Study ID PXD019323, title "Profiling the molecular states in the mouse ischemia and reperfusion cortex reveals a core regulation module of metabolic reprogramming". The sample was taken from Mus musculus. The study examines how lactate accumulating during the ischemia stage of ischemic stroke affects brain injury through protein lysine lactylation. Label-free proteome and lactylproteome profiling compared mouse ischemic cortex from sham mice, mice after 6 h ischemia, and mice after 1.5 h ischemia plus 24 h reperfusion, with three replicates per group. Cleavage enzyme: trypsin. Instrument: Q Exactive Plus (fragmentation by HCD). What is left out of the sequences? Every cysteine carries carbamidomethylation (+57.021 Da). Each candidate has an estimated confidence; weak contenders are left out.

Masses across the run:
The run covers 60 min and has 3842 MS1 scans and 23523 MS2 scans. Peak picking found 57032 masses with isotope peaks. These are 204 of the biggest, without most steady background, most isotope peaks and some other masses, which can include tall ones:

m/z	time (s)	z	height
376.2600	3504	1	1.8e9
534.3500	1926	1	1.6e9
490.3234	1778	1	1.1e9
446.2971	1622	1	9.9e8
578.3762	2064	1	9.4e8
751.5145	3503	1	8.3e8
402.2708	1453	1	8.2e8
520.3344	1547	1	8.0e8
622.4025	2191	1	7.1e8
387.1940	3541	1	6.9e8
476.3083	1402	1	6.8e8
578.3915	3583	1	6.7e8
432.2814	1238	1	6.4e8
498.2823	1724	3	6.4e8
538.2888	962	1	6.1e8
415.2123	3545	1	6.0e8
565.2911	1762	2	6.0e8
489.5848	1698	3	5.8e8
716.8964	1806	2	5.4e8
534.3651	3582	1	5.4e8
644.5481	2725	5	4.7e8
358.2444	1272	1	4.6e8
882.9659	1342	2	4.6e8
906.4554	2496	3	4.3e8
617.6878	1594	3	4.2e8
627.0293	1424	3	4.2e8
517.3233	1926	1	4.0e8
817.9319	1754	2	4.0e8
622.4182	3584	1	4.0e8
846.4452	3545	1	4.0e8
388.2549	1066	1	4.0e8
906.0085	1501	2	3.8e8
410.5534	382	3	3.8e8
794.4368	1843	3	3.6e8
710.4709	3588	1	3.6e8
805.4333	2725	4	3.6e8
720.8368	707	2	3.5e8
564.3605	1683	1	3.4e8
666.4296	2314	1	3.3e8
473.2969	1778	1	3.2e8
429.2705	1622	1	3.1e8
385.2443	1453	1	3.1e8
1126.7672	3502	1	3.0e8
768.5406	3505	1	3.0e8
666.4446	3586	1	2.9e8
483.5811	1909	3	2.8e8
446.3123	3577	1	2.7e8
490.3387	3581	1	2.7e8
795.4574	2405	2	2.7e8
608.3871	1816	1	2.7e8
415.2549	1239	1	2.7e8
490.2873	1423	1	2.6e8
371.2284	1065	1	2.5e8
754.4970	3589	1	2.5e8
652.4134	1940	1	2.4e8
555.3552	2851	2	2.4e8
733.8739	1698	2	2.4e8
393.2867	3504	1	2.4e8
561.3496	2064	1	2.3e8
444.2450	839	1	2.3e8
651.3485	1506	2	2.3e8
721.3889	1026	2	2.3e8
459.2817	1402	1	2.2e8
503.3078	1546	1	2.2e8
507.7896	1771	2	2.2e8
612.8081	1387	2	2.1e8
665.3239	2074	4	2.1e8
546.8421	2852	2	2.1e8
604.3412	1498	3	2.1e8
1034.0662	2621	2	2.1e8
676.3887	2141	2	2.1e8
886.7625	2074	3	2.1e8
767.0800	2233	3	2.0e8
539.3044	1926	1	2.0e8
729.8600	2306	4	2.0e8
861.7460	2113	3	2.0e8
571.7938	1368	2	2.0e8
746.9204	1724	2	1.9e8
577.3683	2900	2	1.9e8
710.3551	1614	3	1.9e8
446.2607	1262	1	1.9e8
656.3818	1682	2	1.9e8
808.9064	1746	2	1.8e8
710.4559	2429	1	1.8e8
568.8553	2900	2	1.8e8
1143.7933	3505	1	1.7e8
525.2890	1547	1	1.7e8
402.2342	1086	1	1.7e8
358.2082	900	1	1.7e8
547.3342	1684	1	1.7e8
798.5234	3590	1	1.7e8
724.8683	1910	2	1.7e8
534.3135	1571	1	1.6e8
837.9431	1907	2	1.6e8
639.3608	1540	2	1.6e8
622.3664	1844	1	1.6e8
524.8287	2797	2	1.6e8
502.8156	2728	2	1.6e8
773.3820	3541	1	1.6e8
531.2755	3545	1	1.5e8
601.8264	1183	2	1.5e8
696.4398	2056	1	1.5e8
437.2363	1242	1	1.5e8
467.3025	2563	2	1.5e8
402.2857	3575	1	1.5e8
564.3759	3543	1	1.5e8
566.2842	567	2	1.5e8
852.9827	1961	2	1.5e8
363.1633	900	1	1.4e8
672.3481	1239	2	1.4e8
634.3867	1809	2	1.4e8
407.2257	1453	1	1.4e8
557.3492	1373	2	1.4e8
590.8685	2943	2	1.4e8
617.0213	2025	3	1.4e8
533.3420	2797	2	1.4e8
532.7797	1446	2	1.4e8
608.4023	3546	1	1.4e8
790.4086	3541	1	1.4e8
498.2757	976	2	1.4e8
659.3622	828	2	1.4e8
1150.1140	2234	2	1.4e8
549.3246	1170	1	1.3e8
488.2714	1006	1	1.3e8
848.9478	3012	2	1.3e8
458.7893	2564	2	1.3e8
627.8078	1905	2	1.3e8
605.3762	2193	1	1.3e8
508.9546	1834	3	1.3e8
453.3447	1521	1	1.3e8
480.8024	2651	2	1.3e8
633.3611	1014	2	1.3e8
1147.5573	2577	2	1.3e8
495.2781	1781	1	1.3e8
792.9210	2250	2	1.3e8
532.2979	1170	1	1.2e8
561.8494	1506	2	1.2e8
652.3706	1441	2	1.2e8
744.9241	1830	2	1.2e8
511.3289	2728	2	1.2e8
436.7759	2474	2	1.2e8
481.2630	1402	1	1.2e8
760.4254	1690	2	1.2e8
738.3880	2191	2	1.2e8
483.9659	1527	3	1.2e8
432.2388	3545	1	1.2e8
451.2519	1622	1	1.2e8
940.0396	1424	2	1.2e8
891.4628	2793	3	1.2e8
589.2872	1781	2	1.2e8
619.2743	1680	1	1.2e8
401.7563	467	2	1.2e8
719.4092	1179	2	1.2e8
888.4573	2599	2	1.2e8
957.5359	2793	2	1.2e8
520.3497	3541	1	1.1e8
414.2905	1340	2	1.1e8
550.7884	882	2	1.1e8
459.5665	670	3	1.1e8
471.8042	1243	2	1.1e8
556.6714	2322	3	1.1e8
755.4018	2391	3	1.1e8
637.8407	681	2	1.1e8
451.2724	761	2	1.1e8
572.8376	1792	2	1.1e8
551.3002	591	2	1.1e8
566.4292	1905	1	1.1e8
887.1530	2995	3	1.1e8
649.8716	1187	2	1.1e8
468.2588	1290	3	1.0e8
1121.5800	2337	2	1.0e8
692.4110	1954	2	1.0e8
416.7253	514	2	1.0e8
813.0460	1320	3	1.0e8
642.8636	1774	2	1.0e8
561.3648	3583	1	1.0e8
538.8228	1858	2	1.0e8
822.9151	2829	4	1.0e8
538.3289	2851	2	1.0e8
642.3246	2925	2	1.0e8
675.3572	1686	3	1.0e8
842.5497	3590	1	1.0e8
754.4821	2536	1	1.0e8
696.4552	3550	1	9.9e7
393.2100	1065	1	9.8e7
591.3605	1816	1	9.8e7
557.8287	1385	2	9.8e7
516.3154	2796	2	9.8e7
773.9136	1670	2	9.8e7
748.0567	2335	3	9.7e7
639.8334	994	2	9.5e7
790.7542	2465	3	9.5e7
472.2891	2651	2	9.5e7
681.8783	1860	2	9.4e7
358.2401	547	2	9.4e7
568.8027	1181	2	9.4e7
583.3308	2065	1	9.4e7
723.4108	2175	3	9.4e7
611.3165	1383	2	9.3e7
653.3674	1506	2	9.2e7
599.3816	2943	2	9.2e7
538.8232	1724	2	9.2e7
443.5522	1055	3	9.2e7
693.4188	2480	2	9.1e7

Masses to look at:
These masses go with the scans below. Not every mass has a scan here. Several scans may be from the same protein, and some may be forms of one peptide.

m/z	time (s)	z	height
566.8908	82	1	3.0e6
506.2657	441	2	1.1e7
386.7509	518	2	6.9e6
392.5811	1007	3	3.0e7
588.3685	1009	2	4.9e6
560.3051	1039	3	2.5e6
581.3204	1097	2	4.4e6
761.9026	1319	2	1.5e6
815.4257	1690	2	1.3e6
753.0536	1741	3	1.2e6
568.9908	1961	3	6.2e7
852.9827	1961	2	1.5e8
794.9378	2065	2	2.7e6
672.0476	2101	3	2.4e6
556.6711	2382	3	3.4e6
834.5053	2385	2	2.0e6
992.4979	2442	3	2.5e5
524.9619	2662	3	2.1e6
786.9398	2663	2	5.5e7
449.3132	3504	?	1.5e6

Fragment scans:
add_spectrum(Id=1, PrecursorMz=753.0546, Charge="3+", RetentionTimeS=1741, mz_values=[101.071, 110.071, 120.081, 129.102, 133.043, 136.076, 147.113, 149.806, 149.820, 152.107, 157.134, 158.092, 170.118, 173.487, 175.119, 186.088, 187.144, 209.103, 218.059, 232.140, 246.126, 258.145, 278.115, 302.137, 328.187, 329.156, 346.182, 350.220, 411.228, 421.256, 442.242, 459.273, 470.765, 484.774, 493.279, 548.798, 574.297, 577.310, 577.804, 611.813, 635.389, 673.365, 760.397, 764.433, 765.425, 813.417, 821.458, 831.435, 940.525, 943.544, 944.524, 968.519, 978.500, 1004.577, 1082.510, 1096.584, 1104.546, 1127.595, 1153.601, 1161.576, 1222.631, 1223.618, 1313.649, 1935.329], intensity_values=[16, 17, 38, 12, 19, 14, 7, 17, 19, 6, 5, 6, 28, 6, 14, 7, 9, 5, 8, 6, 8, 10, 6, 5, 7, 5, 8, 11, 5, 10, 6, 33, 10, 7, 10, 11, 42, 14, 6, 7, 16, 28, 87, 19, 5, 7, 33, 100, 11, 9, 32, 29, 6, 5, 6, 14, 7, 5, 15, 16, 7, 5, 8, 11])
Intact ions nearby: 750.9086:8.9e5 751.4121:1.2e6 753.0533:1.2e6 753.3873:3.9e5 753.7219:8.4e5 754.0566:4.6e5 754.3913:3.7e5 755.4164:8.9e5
Labelled peaks: 175.119 = y1 +R; 232.140 = y2 +G; 346.182 = y3 +N; 459.273 = y4 +L; 574.297 = y5 +D; 673.365 = y6 +V; 760.397 = y7 +S; 831.435 = y8 +A; 944.524 = y9 +L; 1104.546 = y10 +C; 1161.576 = y11 +G; 350.220 = b3 +LVH; 421.256 = b4 +A; 635.389 = b5 +K(hib); 764.433 = b6 +E; 821.458 = b7 +G; 411.228 = b7++; 968.519 = b8 +F; 1096.584 = b9 +Q; 548.798 = b9++; 1153.601 = b10 +G; 577.310 = b10++; 1313.649 = b11 +C; 158.092 = y1-NH3; 329.156 = y3-NH3; 442.242 = y4-NH3; 813.417 = y8-H2O; 940.525 = a8; 186.088 = QG internal; 209.103 = HA internal; 218.059 = GC internal; 258.145 = ASV internal; 302.137 = SVD internal; 328.187 = VDL internal; 101.071 = Imm-Q; 110.071 = Imm-H; 120.081 = Imm-F; 133.043 = Imm-C(cam)
Match: LVHAK(hib)EGFQGCLASVDLNGR 0.90

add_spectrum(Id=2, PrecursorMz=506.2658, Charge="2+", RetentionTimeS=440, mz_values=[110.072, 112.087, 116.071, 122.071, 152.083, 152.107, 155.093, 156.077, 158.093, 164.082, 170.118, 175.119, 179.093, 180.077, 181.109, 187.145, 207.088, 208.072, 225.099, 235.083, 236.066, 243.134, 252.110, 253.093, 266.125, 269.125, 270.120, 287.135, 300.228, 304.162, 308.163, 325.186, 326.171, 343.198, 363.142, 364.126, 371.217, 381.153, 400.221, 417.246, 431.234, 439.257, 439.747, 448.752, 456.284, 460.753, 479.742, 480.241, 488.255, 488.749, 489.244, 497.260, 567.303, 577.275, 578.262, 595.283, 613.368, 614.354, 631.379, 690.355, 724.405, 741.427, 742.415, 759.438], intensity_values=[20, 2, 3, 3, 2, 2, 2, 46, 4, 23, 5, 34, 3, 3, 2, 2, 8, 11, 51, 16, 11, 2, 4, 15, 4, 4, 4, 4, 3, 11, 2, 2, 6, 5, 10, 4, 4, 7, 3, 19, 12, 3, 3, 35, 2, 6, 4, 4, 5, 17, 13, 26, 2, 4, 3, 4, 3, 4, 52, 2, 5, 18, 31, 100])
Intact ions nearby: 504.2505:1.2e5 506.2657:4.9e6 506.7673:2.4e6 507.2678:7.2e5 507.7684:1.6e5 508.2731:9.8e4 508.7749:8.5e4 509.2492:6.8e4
Labelled peaks: 175.119 = y1 +R; 304.162 = y2 +E; 417.246 = y3 +L; 631.379 = y4 +K(hib); 759.438 = y5 +Q; 448.752 = y6++ +H; 253.093 = b2 +DH; 381.153 = b3 +Q; 595.283 = b4 +K(hib); 158.093 = y1-NH3; 287.135 = y2-NH3; 400.221 = y3-NH3; 613.368 = y4-H2O; 614.354 = y4-NH3; 741.427 = y5-H2O; 742.415 = y5-NH3; 371.217 = y5-H2O++; 439.747 = y6-H2O++; 235.083 = b2-H2O; 363.142 = b3-H2O; 364.126 = b3-NH3; 577.275 = b4-H2O; 578.262 = b4-NH3; 690.355 = b5-H2O; 225.099 = a2; 497.260 = precursor-H2O++; 243.134 = LE internal; 266.125 = HQ internal; 343.198 = QK(hib) internal; 456.284 = QK(hib)L internal; 110.072 = Imm-H; 112.087 = Imm-R-NH3
Match: DHQK(hib)LER 0.90

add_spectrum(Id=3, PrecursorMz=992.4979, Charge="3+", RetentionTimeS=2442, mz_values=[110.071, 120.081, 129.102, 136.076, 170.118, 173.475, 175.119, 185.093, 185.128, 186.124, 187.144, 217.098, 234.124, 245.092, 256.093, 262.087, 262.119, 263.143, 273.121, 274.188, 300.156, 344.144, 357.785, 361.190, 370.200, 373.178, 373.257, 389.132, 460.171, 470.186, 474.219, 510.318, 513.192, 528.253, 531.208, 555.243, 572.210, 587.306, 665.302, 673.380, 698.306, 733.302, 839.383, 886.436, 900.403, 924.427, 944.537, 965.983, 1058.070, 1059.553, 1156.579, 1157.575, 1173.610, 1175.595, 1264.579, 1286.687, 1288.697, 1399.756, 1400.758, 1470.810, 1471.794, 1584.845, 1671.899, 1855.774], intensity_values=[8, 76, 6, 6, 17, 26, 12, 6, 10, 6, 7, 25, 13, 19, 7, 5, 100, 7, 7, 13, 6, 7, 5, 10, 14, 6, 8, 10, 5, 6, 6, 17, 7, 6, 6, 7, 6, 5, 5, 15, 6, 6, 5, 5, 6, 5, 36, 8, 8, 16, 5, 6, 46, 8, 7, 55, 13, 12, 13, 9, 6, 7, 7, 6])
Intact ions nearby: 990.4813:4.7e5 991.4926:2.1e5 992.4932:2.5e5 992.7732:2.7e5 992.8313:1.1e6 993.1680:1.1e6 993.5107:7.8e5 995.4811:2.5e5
Labelled peaks: 175.119 = y1 +R; 274.188 = y2 +V; 373.257 = y3 +V; 510.318 = y4 +H; 673.380 = y5 +Y; 944.537 = y7 +GK(hib); 1059.553 = y8 +D; 1173.610 = y9 +N; 587.306 = y9++; 1286.687 = y10 +I; 1399.756 = y11 +I; 1470.810 = y12 +A; 1584.845 = y13 +N; 1671.899 = y14 +S; 262.119 = b2 +FN; 361.190 = b3 +V; 1156.579 = y9-NH3; 245.092 = b2-NH3; 234.124 = a2; 185.128 = IA internal; 273.121 = SNA internal; 300.156 = DIA internal; 344.144 = DDI internal; 389.132 = GTDD internal; 460.171 = EESN internal; 110.071 = Imm-H; 120.081 = Imm-F; 136.076 = Imm-Y; 1157.575 = y9-NH3 isotope; 1400.758 = y11 isotope
Match: FNVGTDDIAIEESNAIINDGK(hib)YHVVR 0.90

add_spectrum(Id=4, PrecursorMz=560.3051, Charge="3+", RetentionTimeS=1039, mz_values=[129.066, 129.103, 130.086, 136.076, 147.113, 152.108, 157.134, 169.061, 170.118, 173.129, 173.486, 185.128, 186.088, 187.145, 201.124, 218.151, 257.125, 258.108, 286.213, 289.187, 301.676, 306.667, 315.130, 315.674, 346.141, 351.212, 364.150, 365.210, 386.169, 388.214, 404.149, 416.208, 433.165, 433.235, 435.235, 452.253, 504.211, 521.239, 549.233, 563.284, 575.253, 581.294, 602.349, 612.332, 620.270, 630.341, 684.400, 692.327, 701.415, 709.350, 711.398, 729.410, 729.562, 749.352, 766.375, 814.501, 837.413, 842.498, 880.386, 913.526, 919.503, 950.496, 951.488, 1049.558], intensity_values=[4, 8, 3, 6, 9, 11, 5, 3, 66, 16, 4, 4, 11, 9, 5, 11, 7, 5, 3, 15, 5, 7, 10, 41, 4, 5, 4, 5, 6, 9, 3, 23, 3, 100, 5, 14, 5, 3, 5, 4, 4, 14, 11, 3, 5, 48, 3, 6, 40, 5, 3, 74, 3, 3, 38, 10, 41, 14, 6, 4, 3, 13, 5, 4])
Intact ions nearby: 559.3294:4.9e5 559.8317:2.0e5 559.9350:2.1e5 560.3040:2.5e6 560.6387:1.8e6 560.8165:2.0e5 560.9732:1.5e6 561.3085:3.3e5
Labelled peaks: 147.113 = y1 +K; 218.151 = y2 +A; 289.187 = y3 +A; 452.253 = y4 +Y; 581.294 = y5 +E; 709.350 = y6 +Q; 766.375 = y7 +G; 837.413 = y8 +A; 950.496 = y9 +L; 1049.558 = y10 +V; 416.208 = b3 +RCV; 630.341 = b4 +K(hib); 315.674 = b4++; 729.410 = b5 +V; 365.210 = b5++; 842.498 = b6 +L; 913.526 = b7 +A; 129.103 = y1-H2O; 130.086 = y1-NH3; 201.124 = y2-NH3; 563.284 = y5-H2O; 692.327 = y6-NH3; 749.352 = y7-NH3; 612.332 = b4-H2O; 306.667 = b4-H2O++; 711.398 = b5-H2O; 388.214 = a3; 602.349 = a4; 701.415 = a5; 814.501 = a6; 129.066 = AG internal; 157.134 = LA-CO internal; 185.128 = LA internal; 186.088 = GQ internal; 257.125 = AGQ internal; 258.108 = QE internal; 315.130 = GQE internal; 346.141 = EYA-H2O internal; 364.150 = EYA internal; 386.169 = AGQE internal; 136.076 = Imm-Y
Match: RCVK(hib)VLAGQEYAAK 0.90

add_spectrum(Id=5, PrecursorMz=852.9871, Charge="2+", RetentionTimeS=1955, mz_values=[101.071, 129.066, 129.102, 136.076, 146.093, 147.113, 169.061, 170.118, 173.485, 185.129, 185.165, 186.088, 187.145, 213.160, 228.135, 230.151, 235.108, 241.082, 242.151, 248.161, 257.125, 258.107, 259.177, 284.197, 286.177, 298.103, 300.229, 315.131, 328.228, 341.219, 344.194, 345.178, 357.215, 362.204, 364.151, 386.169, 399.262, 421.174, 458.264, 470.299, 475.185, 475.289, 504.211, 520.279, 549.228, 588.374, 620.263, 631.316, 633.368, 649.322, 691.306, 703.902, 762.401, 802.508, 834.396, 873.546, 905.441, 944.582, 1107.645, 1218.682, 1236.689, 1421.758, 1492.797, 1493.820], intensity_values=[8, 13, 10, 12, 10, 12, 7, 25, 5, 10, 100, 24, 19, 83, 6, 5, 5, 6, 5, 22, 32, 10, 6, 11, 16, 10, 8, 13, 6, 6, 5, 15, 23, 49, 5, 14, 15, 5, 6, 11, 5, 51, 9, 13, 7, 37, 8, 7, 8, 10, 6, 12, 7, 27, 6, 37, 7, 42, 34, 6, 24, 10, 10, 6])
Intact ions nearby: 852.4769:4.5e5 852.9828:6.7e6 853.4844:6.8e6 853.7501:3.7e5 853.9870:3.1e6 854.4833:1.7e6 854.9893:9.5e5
Labelled peaks: 147.113 = y1 +K; 248.161 = y2 +T; 362.204 = y3 +N; 475.289 = y4 +I; 588.374 = y5 +I; 802.508 = y6 +K(hib); 873.546 = y7 +A; 944.582 = y8 +A; 1107.645 = y9 +Y; 1236.689 = y10 +E; 1421.758 = y12 +GQ; 1492.797 = y13 +A; 213.160 = b2 +VL; 284.197 = b3 +A; 341.219 = b4 +G; 129.102 = y1-H2O; 230.151 = y2-H2O; 344.194 = y3-H2O; 345.178 = y3-NH3; 458.264 = y4-NH3; 1218.682 = y10-H2O; 185.165 = a2; 129.066 = AG internal; 185.129 = LA internal; 186.088 = GQ internal; 228.135 = IN internal; 235.108 = YA internal; 242.151 = LAG internal; 257.125 = AGQ internal; 258.107 = QE internal; 286.177 = AK(hib) internal; 315.131 = GQE internal; 357.215 = AAK(hib) internal; 364.151 = EYA internal; 386.169 = AGQE internal; 399.262 = AK(hib)I internal; 421.174 = QEY internal; 470.299 = AAK(hib)I internal; 520.279 = YAAK(hib) internal; 101.071 = Imm-Q; 136.076 = Imm-Y
Match: VLAGQEYAAK(hib)IINTK 0.90

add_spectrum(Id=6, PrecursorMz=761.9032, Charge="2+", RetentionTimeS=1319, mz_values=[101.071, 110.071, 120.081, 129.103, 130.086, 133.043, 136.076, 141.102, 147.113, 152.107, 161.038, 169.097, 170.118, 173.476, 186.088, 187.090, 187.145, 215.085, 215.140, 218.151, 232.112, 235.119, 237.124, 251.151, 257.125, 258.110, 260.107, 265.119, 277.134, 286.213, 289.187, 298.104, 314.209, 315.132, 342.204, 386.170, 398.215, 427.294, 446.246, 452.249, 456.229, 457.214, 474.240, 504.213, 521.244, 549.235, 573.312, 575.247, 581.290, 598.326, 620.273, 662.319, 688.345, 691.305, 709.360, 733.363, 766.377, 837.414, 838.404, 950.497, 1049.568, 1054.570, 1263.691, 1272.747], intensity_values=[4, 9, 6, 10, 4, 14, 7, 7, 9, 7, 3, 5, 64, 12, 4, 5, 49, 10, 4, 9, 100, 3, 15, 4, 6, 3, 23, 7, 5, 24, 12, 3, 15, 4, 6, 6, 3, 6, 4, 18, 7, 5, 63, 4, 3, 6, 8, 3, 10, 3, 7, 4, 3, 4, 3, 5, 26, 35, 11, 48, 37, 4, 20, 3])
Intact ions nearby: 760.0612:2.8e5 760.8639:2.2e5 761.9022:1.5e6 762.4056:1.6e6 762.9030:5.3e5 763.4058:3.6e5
Relative to scan 4, the neutral mass is about 156.10 Da lighter. Recurring here: that scan's y3, y4, y5, y6, y7, y8, y9 and y10. Moved by the same mass: that scan's b3 to 260.107 (b2 here), b4 to 474.240 (b3 here), b5 to 573.312 (b4 here).
Labelled peaks: 147.113 = y1 +K; 218.151 = y2 +A; 289.187 = y3 +A; 452.249 = y4 +Y; 581.290 = y5 +E; 709.360 = y6 +Q; 766.377 = y7 +G; 837.414 = y8 +A; 950.497 = y9 +L; 1049.568 = y10 +V; 1263.691 = y11 +K(hib); 260.107 = b2 +CV; 474.240 = b3 +K(hib); 573.312 = b4 +V; 129.103 = y1-H2O; 130.086 = y1-NH3; 456.229 = b3-H2O; 457.214 = b3-NH3; 133.043 = a1; 232.112 = a2; 446.246 = a3; 186.088 = GQ internal; 257.125 = AGQ internal; 258.110 = QE internal; 286.213 = VK(hib)-CO internal; 314.209 = VK(hib) internal; 315.132 = GQE internal; 386.170 = AGQE internal; 427.294 = K(hib)VL internal; 101.071 = Imm-Q; 136.076 = Imm-Y
Match: CVK(hib)VLAGQEYAAK 0.90

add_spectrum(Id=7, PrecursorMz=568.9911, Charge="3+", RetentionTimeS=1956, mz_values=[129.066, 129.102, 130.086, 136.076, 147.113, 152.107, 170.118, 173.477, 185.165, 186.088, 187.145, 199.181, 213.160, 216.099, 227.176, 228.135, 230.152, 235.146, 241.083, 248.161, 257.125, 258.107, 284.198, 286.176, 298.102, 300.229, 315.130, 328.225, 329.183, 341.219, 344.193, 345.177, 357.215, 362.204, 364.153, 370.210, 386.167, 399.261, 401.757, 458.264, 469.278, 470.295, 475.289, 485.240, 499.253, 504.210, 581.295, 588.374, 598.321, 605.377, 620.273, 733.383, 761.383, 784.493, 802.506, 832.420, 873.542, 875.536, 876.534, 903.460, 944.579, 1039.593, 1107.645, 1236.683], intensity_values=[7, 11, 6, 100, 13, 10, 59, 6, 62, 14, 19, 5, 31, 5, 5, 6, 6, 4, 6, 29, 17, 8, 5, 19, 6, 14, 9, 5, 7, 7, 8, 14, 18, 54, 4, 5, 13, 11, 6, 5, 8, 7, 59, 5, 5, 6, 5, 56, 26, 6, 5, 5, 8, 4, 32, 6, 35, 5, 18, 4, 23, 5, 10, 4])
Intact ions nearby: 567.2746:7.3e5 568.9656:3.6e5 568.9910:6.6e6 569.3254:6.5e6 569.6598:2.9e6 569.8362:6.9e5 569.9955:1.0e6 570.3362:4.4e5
Same neutral mass as scan 5, in a different charge state and at about the same time. Shared peaks include scan 5's y3, y4, y5, y6, y7, y8, y9 and y10.
Labelled peaks: 147.113 = y1 +K; 248.161 = y2 +T; 362.204 = y3 +N; 475.289 = y4 +I; 588.374 = y5 +I; 802.506 = y6 +K(hib); 401.757 = y6++; 873.542 = y7 +A; 944.579 = y8 +A; 1107.645 = y9 +Y; 1236.683 = y10 +E; 213.160 = b2 +VL; 284.198 = b3 +A; 341.219 = b4 +G; 469.278 = b5 +Q; 598.321 = b6 +E; 761.383 = b7 +Y; 832.420 = b8 +A; 903.460 = b9 +A; 129.102 = y1-H2O; 130.086 = y1-NH3; 230.152 = y2-H2O; 344.193 = y3-H2O; 345.177 = y3-NH3; 458.264 = y4-NH3; 286.176 = y5-NH3++; 784.493 = y6-H2O; 581.295 = b6-NH3; 185.165 = a2; 129.066 = AG internal; 186.088 = GQ internal; 199.181 = II-CO internal; 216.099 = NT internal; 227.176 = II internal; 228.135 = IN internal; 257.125 = AGQ internal; 258.107 = QE internal; 300.229 = K(hib)I-CO internal; 315.130 = GQE internal; 328.225 = K(hib)I internal; 329.183 = INT internal; 357.215 = AAK(hib) internal; 364.153 = EYA internal; 370.210 = LAGQ internal; 386.167 = AGQE internal; 399.261 = AK(hib)I internal; 470.295 = AAK(hib)I internal; 136.076 = Imm-Y
Match: VLAGQEYAAK(hib)IINTK 0.90

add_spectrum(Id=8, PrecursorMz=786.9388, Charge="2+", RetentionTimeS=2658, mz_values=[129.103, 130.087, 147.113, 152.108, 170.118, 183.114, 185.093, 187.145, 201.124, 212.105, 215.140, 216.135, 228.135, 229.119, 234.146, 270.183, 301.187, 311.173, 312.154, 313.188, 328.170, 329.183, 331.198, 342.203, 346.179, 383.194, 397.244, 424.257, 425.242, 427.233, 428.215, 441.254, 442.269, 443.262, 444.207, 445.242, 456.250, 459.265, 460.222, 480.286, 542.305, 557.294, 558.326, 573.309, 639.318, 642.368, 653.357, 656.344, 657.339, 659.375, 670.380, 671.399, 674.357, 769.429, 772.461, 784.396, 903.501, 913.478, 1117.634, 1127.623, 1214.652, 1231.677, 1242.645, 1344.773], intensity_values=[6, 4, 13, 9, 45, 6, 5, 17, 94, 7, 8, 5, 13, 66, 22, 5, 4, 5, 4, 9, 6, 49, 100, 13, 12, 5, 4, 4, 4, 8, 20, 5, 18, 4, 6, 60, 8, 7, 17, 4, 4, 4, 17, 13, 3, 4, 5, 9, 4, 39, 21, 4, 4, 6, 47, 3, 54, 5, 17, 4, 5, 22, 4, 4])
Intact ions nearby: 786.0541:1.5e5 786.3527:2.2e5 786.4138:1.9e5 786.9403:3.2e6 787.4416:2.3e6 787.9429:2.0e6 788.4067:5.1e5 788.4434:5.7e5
Labelled peaks: 147.113 = y1 +K; 234.146 = y2 +S; 331.198 = y3 +P; 445.242 = y4 +N; 558.326 = y5 +I; 659.375 = y6 +T; 772.461 = y7 +L; 903.501 = y8 +M; 1117.634 = y9 +K(hib); 1231.677 = y10 +N; 1344.773 = y11 +I; 229.119 = b2 +DL; 342.203 = b3 +I; 456.250 = b4 +N; 670.380 = b5 +K(hib); 129.103 = y1-H2O; 130.087 = y1-NH3; 216.135 = y2-H2O; 313.188 = y3-H2O; 427.233 = y4-H2O; 428.215 = y4-NH3; 1214.652 = y10-NH3; 653.357 = b5-NH3; 784.396 = b6-NH3; 201.124 = a2; 185.093 = PS internal; 187.145 = LT-CO internal; 212.105 = NP internal; 215.140 = LT internal; 228.135 = IN internal; 301.187 = NK(hib)-CO internal; 329.183 = NK(hib) internal; 346.179 = K(hib)M internal; 442.269 = INK(hib) internal; 459.265 = K(hib)ML internal; 460.222 = NK(hib)M internal; 573.309 = INK(hib)M internal
Match: DLINK(hib)MLTINPSK 0.90

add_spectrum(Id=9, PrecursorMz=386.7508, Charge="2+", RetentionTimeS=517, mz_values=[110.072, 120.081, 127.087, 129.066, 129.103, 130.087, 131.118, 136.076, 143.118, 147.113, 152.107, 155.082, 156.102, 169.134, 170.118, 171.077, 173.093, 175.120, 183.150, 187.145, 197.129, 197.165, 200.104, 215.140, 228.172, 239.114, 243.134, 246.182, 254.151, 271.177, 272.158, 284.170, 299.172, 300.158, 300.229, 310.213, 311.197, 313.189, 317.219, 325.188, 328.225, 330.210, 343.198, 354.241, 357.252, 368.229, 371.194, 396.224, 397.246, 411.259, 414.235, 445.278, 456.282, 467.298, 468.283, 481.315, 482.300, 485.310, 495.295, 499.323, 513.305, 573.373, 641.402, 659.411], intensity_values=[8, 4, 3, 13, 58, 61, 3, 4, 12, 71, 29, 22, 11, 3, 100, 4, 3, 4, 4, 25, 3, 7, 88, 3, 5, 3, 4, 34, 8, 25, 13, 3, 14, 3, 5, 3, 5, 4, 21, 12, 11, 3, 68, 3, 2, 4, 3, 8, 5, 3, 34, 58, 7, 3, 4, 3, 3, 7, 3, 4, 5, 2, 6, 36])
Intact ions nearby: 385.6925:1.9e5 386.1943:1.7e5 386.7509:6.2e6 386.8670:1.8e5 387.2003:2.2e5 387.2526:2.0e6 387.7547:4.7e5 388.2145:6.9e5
Labelled peaks: 147.113 = y1 +K; 246.182 = y2 +V; 317.219 = y3 +A; 445.278 = y5 +GA; 659.411 = y6 +K(hib); 330.210 = y6++; 328.225 = b2 +LK(hib); 456.282 = b4 +GA; 129.103 = y1-H2O; 130.087 = y1-NH3; 228.172 = y2-H2O; 310.213 = b2-H2O; 311.197 = b2-NH3; 300.229 = a2; 357.252 = a3; 200.104 = GAA internal; 299.172 = GAAV internal; 343.198 = K(hib)GA internal; 414.235 = K(hib)GAA internal
Match: LK(hib)GAAVK 0.70; or LTIQGLK 0.20
Another sequence also explains some of the peaks.

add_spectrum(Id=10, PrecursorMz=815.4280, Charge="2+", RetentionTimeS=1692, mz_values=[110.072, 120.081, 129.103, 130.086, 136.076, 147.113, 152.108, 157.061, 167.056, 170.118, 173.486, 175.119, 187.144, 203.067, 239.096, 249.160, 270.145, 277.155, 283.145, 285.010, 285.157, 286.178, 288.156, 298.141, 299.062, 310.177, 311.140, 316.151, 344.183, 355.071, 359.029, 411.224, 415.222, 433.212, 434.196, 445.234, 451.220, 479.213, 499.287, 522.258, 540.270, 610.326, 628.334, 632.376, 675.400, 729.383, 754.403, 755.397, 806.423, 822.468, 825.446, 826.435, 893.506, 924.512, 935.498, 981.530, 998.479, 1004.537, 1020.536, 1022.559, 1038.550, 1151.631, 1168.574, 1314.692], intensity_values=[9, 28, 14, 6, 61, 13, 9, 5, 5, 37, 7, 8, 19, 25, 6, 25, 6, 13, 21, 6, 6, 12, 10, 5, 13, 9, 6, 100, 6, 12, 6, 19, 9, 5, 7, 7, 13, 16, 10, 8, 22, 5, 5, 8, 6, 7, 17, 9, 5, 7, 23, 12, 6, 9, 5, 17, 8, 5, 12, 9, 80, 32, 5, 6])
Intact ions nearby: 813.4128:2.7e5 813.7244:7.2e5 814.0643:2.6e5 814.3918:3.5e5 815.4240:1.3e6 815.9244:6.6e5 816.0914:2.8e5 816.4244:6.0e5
Labelled peaks: 147.113 = y1 +K; 310.177 = y2 +Y; 411.224 = y3 +T; 540.270 = y4 +E; 754.403 = y5 +K(hib); 825.446 = y6 +A; 924.512 = y7 +V; 981.530 = y8 +G; 1038.550 = y9 +G; 1151.631 = y10 +I; 1314.692 = y11 +Y; 203.067 = b2 +SD; 316.151 = b3 +L; 479.213 = b4 +Y; 610.326 = b11++; 129.103 = y1-H2O; 130.086 = y1-NH3; 522.258 = y4-H2O; 1020.536 = y9-H2O; 298.141 = b3-H2O; 288.156 = a3; 451.220 = a4; 806.423 = precursor-H2O++; 249.160 = LY-CO internal; 277.155 = LY internal; 285.157 = GGVA internal; 286.178 = AK(hib) internal; 344.183 = K(hib)E internal; 415.222 = AK(hib)E internal; 445.234 = K(hib)ET internal; 136.076 = Imm-Y
Match: SDLYIGGVAK(hib)ETYK 0.90

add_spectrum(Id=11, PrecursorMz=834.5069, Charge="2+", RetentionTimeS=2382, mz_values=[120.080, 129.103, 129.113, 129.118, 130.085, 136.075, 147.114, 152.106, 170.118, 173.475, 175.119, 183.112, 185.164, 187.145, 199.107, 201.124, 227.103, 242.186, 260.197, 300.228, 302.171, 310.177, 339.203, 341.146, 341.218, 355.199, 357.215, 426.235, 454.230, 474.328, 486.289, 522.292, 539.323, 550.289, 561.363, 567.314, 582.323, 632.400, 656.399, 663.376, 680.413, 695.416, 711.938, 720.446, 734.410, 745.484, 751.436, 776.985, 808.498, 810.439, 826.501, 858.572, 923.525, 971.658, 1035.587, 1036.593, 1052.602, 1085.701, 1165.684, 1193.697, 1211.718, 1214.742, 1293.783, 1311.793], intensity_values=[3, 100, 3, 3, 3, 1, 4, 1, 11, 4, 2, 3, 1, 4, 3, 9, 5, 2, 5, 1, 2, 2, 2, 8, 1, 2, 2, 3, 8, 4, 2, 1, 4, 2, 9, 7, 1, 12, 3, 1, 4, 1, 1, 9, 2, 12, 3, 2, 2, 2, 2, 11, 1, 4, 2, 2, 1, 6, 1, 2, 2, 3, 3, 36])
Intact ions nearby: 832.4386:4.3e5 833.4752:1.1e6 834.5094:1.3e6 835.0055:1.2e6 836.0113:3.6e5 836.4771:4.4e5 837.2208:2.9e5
Labelled peaks: 147.114 = y1 +K; 260.197 = y2 +L; 474.328 = y3 +K(hib); 561.363 = y4 +S; 632.400 = y5 +A; 745.484 = y6 +L; 858.572 = y7 +L; 971.658 = y8 +L; 1085.701 = y9 +N; 1214.742 = y10 +E; 1311.793 = y11 +P; 656.399 = y11++; 720.446 = y12++ +K; 776.985 = y13++ +L; 357.215 = b3 +DLK; 810.439 = b7; 923.525 = b8 +L; 129.103 = y1-H2O; 130.085 = y1-NH3; 242.186 = y2-H2O; 1293.783 = y11-H2O; 711.938 = y12-NH3++; 339.203 = b3-H2O; 201.124 = a2; 199.107 = PE-CO internal; 227.103 = PE internal; 302.171 = SK(hib) internal; 341.146 = PEN internal; 341.218 = NLL internal; 355.199 = KPE internal; 454.230 = PENL internal; 567.314 = PENLL internal
Match: DLKPENLLLASK(hib)LK 0.90

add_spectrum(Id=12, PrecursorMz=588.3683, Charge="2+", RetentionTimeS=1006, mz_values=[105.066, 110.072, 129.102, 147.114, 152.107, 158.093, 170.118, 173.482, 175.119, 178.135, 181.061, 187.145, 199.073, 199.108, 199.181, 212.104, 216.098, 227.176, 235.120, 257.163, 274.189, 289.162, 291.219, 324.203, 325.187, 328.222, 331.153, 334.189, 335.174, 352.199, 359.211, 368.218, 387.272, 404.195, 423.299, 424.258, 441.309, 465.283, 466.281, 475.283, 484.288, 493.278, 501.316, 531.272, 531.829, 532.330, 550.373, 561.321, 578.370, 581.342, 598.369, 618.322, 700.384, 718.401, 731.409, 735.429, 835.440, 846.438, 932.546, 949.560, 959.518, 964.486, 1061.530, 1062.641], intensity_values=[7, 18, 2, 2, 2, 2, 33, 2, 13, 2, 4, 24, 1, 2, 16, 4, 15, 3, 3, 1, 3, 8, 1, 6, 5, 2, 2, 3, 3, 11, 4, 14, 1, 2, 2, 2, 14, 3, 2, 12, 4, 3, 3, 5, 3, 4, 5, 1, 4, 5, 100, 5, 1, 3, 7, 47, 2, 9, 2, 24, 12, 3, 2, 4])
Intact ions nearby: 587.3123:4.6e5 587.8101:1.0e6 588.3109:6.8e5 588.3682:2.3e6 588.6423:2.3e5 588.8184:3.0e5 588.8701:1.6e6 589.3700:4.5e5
Labelled peaks: 175.119 = y1 +R; 274.189 = y2 +V; 387.272 = y3 +I; 501.316 = y4 +N; 598.369 = y5 +P; 735.429 = y6 +H; 368.218 = y6++; 949.560 = y7 +K(hib); 475.283 = y7++; 1062.641 = y8 +L; 531.829 = y8++; 227.176 = b2 +LL; 441.309 = b3 +K(hib); 578.370 = b4 +H; 158.093 = y1-NH3; 257.163 = y2-NH3; 484.288 = y4-NH3; 581.342 = y5-NH3; 718.401 = y6-NH3; 423.299 = b3-H2O; 199.181 = a2; 550.373 = a4; 212.104 = PN internal; 235.120 = HP internal; 324.203 = K(hib)H-CO internal; 325.187 = PNI internal; 328.222 = LK(hib) internal; 352.199 = K(hib)H internal; 424.258 = PNIV internal; 465.283 = LK(hib)H internal; 110.072 = Imm-H; 532.330 = y8++ isotope
Match: LLK(hib)HPNIVR 0.90

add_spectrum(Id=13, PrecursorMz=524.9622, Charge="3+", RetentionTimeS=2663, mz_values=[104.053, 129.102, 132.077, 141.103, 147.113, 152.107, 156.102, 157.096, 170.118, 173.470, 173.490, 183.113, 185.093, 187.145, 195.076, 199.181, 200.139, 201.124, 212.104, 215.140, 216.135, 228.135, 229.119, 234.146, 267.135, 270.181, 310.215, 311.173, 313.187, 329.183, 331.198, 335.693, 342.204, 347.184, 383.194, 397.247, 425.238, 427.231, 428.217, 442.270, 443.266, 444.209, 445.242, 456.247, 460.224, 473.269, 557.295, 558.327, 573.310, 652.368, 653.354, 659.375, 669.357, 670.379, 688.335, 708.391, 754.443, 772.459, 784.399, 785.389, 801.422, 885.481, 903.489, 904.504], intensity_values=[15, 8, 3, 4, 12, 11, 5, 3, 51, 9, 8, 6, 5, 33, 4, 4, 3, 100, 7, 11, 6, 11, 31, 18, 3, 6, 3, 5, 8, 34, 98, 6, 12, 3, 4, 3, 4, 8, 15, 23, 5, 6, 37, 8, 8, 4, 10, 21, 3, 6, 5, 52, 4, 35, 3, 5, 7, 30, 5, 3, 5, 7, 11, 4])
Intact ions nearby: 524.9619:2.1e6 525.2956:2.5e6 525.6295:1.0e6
Same neutral mass as scan 8, in a different charge state and at about the same time. Recurring here: scan 8's b5, y1, y2, y3, y4, y5, y6 and y7.
Labelled peaks: 147.113 = y1 +K; 234.146 = y2 +S; 331.198 = y3 +P; 445.242 = y4 +N; 558.327 = y5 +I; 659.375 = y6 +T; 772.459 = y7 +L; 229.119 = b2 +DL; 342.204 = b3 +I; 456.247 = b4 +N; 670.379 = b5 +K(hib); 335.693 = b5++; 801.422 = b6 +M; 129.102 = y1-H2O; 216.135 = y2-H2O; 313.187 = y3-H2O; 157.096 = y3-H2O++; 427.231 = y4-H2O; 428.217 = y4-NH3; 754.443 = y7-H2O; 885.481 = y8-H2O; 652.368 = b5-H2O; 653.354 = b5-NH3; 784.399 = b6-NH3; 201.124 = a2; 185.093 = PS internal; 187.145 = LT-CO internal; 200.139 = IN-CO internal; 212.104 = NP internal; 215.140 = LT internal; 228.135 = IN internal; 329.183 = NK(hib) internal; 442.270 = INK(hib) internal; 460.224 = NK(hib)M internal; 573.310 = INK(hib)M internal; 104.053 = Imm-M
Match: DLINK(hib)MLTINPSK 0.90

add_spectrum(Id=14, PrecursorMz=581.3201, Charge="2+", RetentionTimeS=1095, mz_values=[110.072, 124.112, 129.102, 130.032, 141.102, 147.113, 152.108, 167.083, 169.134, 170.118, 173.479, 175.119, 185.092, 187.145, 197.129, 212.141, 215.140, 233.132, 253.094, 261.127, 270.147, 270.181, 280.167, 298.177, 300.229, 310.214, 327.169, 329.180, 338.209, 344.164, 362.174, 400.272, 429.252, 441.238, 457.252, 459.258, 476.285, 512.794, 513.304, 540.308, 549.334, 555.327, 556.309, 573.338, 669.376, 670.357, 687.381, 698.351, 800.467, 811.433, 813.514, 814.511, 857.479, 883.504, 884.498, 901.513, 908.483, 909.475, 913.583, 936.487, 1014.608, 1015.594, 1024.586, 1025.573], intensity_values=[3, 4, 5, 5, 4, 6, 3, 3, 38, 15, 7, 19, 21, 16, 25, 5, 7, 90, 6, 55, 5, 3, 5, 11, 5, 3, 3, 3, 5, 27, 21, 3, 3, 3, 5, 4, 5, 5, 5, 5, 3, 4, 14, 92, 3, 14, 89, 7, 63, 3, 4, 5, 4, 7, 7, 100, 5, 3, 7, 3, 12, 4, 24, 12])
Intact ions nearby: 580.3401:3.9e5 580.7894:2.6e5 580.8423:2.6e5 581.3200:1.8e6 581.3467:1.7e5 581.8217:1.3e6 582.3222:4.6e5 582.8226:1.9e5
Labelled peaks: 175.119 = y1 +R; 476.285 = y3 +SK(hib); 573.338 = y4 +P; 687.381 = y5 +N; 800.467 = y6 +I; 901.513 = y7 +T; 1014.608 = y8 +L; 261.127 = b2 +M(ox)L; 362.174 = b3 +T; 459.258 = y3-NH3; 555.327 = y4-H2O; 556.309 = y4-NH3; 669.376 = y5-H2O; 670.357 = y5-NH3; 883.504 = y7-H2O; 197.129 = b2-CH4SO; 298.177 = b3-CH4SO; 344.164 = b3-H2O; 457.252 = b4-H2O; 233.132 = a2; 167.083 = PS-H2O internal; 185.092 = PS internal; 187.145 = LT-CO internal; 215.140 = LT internal
Match: M(ox)LTINPSK(hib)R 0.90

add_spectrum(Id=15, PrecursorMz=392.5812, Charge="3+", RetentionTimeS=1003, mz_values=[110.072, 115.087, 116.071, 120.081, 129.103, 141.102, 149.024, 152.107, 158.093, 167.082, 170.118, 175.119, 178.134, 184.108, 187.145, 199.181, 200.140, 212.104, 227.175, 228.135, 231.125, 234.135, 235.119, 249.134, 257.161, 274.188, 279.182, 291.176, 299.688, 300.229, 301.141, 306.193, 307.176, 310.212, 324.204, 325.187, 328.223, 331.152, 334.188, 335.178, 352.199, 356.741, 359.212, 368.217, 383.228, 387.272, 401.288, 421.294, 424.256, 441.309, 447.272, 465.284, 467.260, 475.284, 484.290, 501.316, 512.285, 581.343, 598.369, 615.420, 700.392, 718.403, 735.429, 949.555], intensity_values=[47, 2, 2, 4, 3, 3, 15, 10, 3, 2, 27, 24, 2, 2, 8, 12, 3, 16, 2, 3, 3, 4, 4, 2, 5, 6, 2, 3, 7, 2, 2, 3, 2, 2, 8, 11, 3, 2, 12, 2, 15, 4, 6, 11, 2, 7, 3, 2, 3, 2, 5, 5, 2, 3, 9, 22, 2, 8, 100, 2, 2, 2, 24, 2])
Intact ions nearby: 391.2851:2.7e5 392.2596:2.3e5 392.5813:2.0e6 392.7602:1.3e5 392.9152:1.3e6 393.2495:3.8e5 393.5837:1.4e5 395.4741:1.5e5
Same neutral mass as scan 12, at another charge and at about the same time. Shared peaks include that scan's y2, y3, y4, y5, y6, y6++, y7 and y7++.
Labelled peaks: 175.119 = y1 +R; 274.188 = y2 +V; 387.272 = y3 +I; 501.316 = y4 +N; 598.369 = y5 +P; 299.688 = y5++; 735.429 = y6 +H; 368.217 = y6++; 949.555 = y7 +K(hib); 475.284 = y7++; 227.175 = b2 +LL; 441.309 = b3 +K(hib); 158.093 = y1-NH3; 257.161 = y2-NH3; 484.290 = y4-NH3; 581.343 = y5-NH3; 291.176 = y5-NH3++; 718.403 = y6-NH3; 199.181 = a2; 184.108 = PN-CO internal; 200.140 = NI-CO internal; 212.104 = PN internal; 228.135 = NI internal; 235.119 = HP internal; 300.229 = LK(hib)-CO internal; 324.204 = K(hib)H-CO internal; 325.187 = PNI internal; 328.223 = LK(hib) internal; 352.199 = K(hib)H internal; 424.256 = PNIV internal; 465.284 = LK(hib)H internal; 110.072 = Imm-H
Match: LLK(hib)HPNIVR 0.90

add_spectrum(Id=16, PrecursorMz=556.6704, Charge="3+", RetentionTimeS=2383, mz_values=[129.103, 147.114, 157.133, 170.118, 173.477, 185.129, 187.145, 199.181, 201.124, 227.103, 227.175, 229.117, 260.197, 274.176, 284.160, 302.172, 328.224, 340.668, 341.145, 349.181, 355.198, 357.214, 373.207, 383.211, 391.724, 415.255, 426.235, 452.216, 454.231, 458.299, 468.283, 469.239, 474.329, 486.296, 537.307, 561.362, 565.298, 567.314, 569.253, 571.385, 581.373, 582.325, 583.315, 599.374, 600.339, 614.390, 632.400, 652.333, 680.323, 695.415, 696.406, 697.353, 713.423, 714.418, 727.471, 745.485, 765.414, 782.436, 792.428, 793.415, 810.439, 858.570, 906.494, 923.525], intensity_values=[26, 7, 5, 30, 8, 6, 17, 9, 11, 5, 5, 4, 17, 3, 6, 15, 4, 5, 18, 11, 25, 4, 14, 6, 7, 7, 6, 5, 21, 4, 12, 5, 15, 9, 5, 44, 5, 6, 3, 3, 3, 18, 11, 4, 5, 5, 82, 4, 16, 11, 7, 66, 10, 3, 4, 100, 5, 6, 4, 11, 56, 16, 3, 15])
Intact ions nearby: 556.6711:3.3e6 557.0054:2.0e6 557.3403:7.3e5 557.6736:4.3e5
Same neutral mass as scan 11, in a different charge state and at about the same time. Shared peaks include scan 11's b8, y1, y2, y3, y4, y5, y6 and y7.
Labelled peaks: 147.114 = y1 +K; 260.197 = y2 +L; 474.329 = y3 +K(hib); 561.362 = y4 +S; 632.400 = y5 +A; 745.485 = y6 +L; 858.570 = y7 +L; 229.117 = b2 +DL; 357.214 = b3 +K; 583.315 = b5 +PE; 697.353 = b6 +N; 349.181 = b6++; 810.439 = b7 +L; 923.525 = b8 +L; 129.103 = y1-H2O; 614.390 = y5-H2O; 727.471 = y6-H2O; 565.298 = b5-H2O; 680.323 = b6-NH3; 340.668 = b6-NH3++; 792.428 = b7-H2O; 793.415 = b7-NH3; 906.494 = b8-NH3; 201.124 = a2; 157.133 = LA-CO internal; 185.129 = LA internal; 199.181 = LL-CO internal; 227.103 = PE internal; 227.175 = LL internal; 274.176 = SK(hib)-CO internal; 284.160 = SK(hib)-H2O internal; 302.172 = SK(hib) internal; 328.224 = K(hib)L internal; 341.145 = PEN internal; 355.198 = KPE internal; 373.207 = ASK(hib) internal; 415.255 = SK(hib)L internal; 454.231 = PENL internal; 468.283 = LKPE internal; 469.239 = KPEN internal; 486.296 = LASK(hib) internal; 567.314 = PENLL internal
Match: DLKPENLLLASK(hib)LK 0.90

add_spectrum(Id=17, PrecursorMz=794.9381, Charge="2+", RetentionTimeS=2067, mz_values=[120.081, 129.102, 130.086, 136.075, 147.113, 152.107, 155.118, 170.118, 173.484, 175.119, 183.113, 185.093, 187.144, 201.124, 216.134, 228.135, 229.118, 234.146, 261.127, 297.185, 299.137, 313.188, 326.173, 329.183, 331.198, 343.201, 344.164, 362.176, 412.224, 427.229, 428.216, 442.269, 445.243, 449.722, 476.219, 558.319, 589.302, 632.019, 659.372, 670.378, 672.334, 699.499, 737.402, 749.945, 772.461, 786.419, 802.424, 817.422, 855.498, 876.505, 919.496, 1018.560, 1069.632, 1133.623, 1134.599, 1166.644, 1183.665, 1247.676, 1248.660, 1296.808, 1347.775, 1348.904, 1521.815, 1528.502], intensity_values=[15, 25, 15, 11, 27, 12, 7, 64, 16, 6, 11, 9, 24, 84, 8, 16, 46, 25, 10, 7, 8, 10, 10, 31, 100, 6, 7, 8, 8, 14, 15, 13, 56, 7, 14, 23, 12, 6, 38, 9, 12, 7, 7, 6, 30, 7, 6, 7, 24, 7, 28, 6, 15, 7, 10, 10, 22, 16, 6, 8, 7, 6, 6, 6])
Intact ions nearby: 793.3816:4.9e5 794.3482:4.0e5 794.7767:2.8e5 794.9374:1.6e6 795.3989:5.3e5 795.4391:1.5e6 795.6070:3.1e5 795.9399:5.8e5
Compared with scan 13, this peptide measures about 16.00 Da heavier. Shared peaks include scan 13's b5, y1, y2, y3, y4, y5, y6 and y7. Shifted by that mass: scan 13's b6 to 817.422.
Labelled peaks: 147.113 = y1 +K; 234.146 = y2 +S; 331.198 = y3 +P; 445.243 = y4 +N; 558.319 = y5 +I; 659.372 = y6 +T; 772.461 = y7 +L; 919.496 = y8 +M(ox); 1133.623 = y9 +K(hib); 1247.676 = y10 +N; 229.118 = b2 +DL; 670.378 = b5 +INK(hib); 817.422 = b6 +M(ox); 129.102 = y1-H2O; 130.086 = y1-NH3; 216.134 = y2-H2O; 313.188 = y3-H2O; 427.229 = y4-H2O; 428.216 = y4-NH3; 855.498 = y8-CH4SO; 1069.632 = y9-CH4SO; 1183.665 = y10-CH4SO; 201.124 = a2; 786.419 = precursor-NH3++; 185.093 = PS internal; 228.135 = IN internal; 261.127 = M(ox)L internal; 299.137 = NPS internal; 329.183 = NK(hib) internal; 362.176 = K(hib)M(ox) internal; 412.224 = INPS internal; 442.269 = INK(hib) internal; 476.219 = NK(hib)M(ox) internal; 589.302 = INK(hib)M(ox) internal
Match: DLINK(hib)M(ox)LTINPSK 0.90

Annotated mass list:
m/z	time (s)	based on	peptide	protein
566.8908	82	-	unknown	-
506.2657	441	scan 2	DHQK(hib)LER	Camk2a (or a close relative)
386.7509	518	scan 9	LK(hib)GAAVK (uncertain)	Camk2a, if the peptide is right
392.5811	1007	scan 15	LLK(hib)HPNIVR	Camk2a (or a close relative)
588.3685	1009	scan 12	LLK(hib)HPNIVR	Camk2a (or a close relative)
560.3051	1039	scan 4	RCVK(hib)VLAGQEYAAK	Camk2a
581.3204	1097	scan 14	M(ox)LTINPSK(hib)R	Camk2a
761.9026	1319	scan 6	CVK(hib)VLAGQEYAAK	Camk2a
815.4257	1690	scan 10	SDLYIGGVAK(hib)ETYK	Nrxn1
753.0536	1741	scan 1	LVHAK(hib)EGFQGCLASVDLNGR	Nrxn1
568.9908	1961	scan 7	VLAGQEYAAK(hib)IINTK	Camk2a
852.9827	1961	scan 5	VLAGQEYAAK(hib)IINTK	Camk2a
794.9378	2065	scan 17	DLINK(hib)M(ox)LTINPSK	Camk2a
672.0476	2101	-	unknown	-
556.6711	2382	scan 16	DLKPENLLLASK(hib)LK	Camk2a
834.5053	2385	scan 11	DLKPENLLLASK(hib)LK	Camk2a
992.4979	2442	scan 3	FNVGTDDIAIEESNAIINDGK(hib)YHVVR	Nrxn1
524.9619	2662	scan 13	DLINK(hib)MLTINPSK	Camk2a
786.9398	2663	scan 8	DLINK(hib)MLTINPSK	Camk2a
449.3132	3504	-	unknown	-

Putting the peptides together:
- Scans 1, 3 and 10: 3 peptides of Neurexin-1 (Nrxn1, Q9CS84). These scans cover residues 1031-1044, 1049-1068 and 1198-1223 of its 1514 residues.
- Scans 2, 4, 5, 6, 7, 8, 11, 12, 13, 14, 15, 16 and 17: 8 peptides of Calcium/calmodulin-dependent protein kinase type II subunit alpha (Camk2a, P11798). These scans cover residues 29-47, 53-59, 66-74, 135-148 and 246-259 of its 478 residues. 2 of the peptides could also come from a close relative. Scan 9 may belong here too.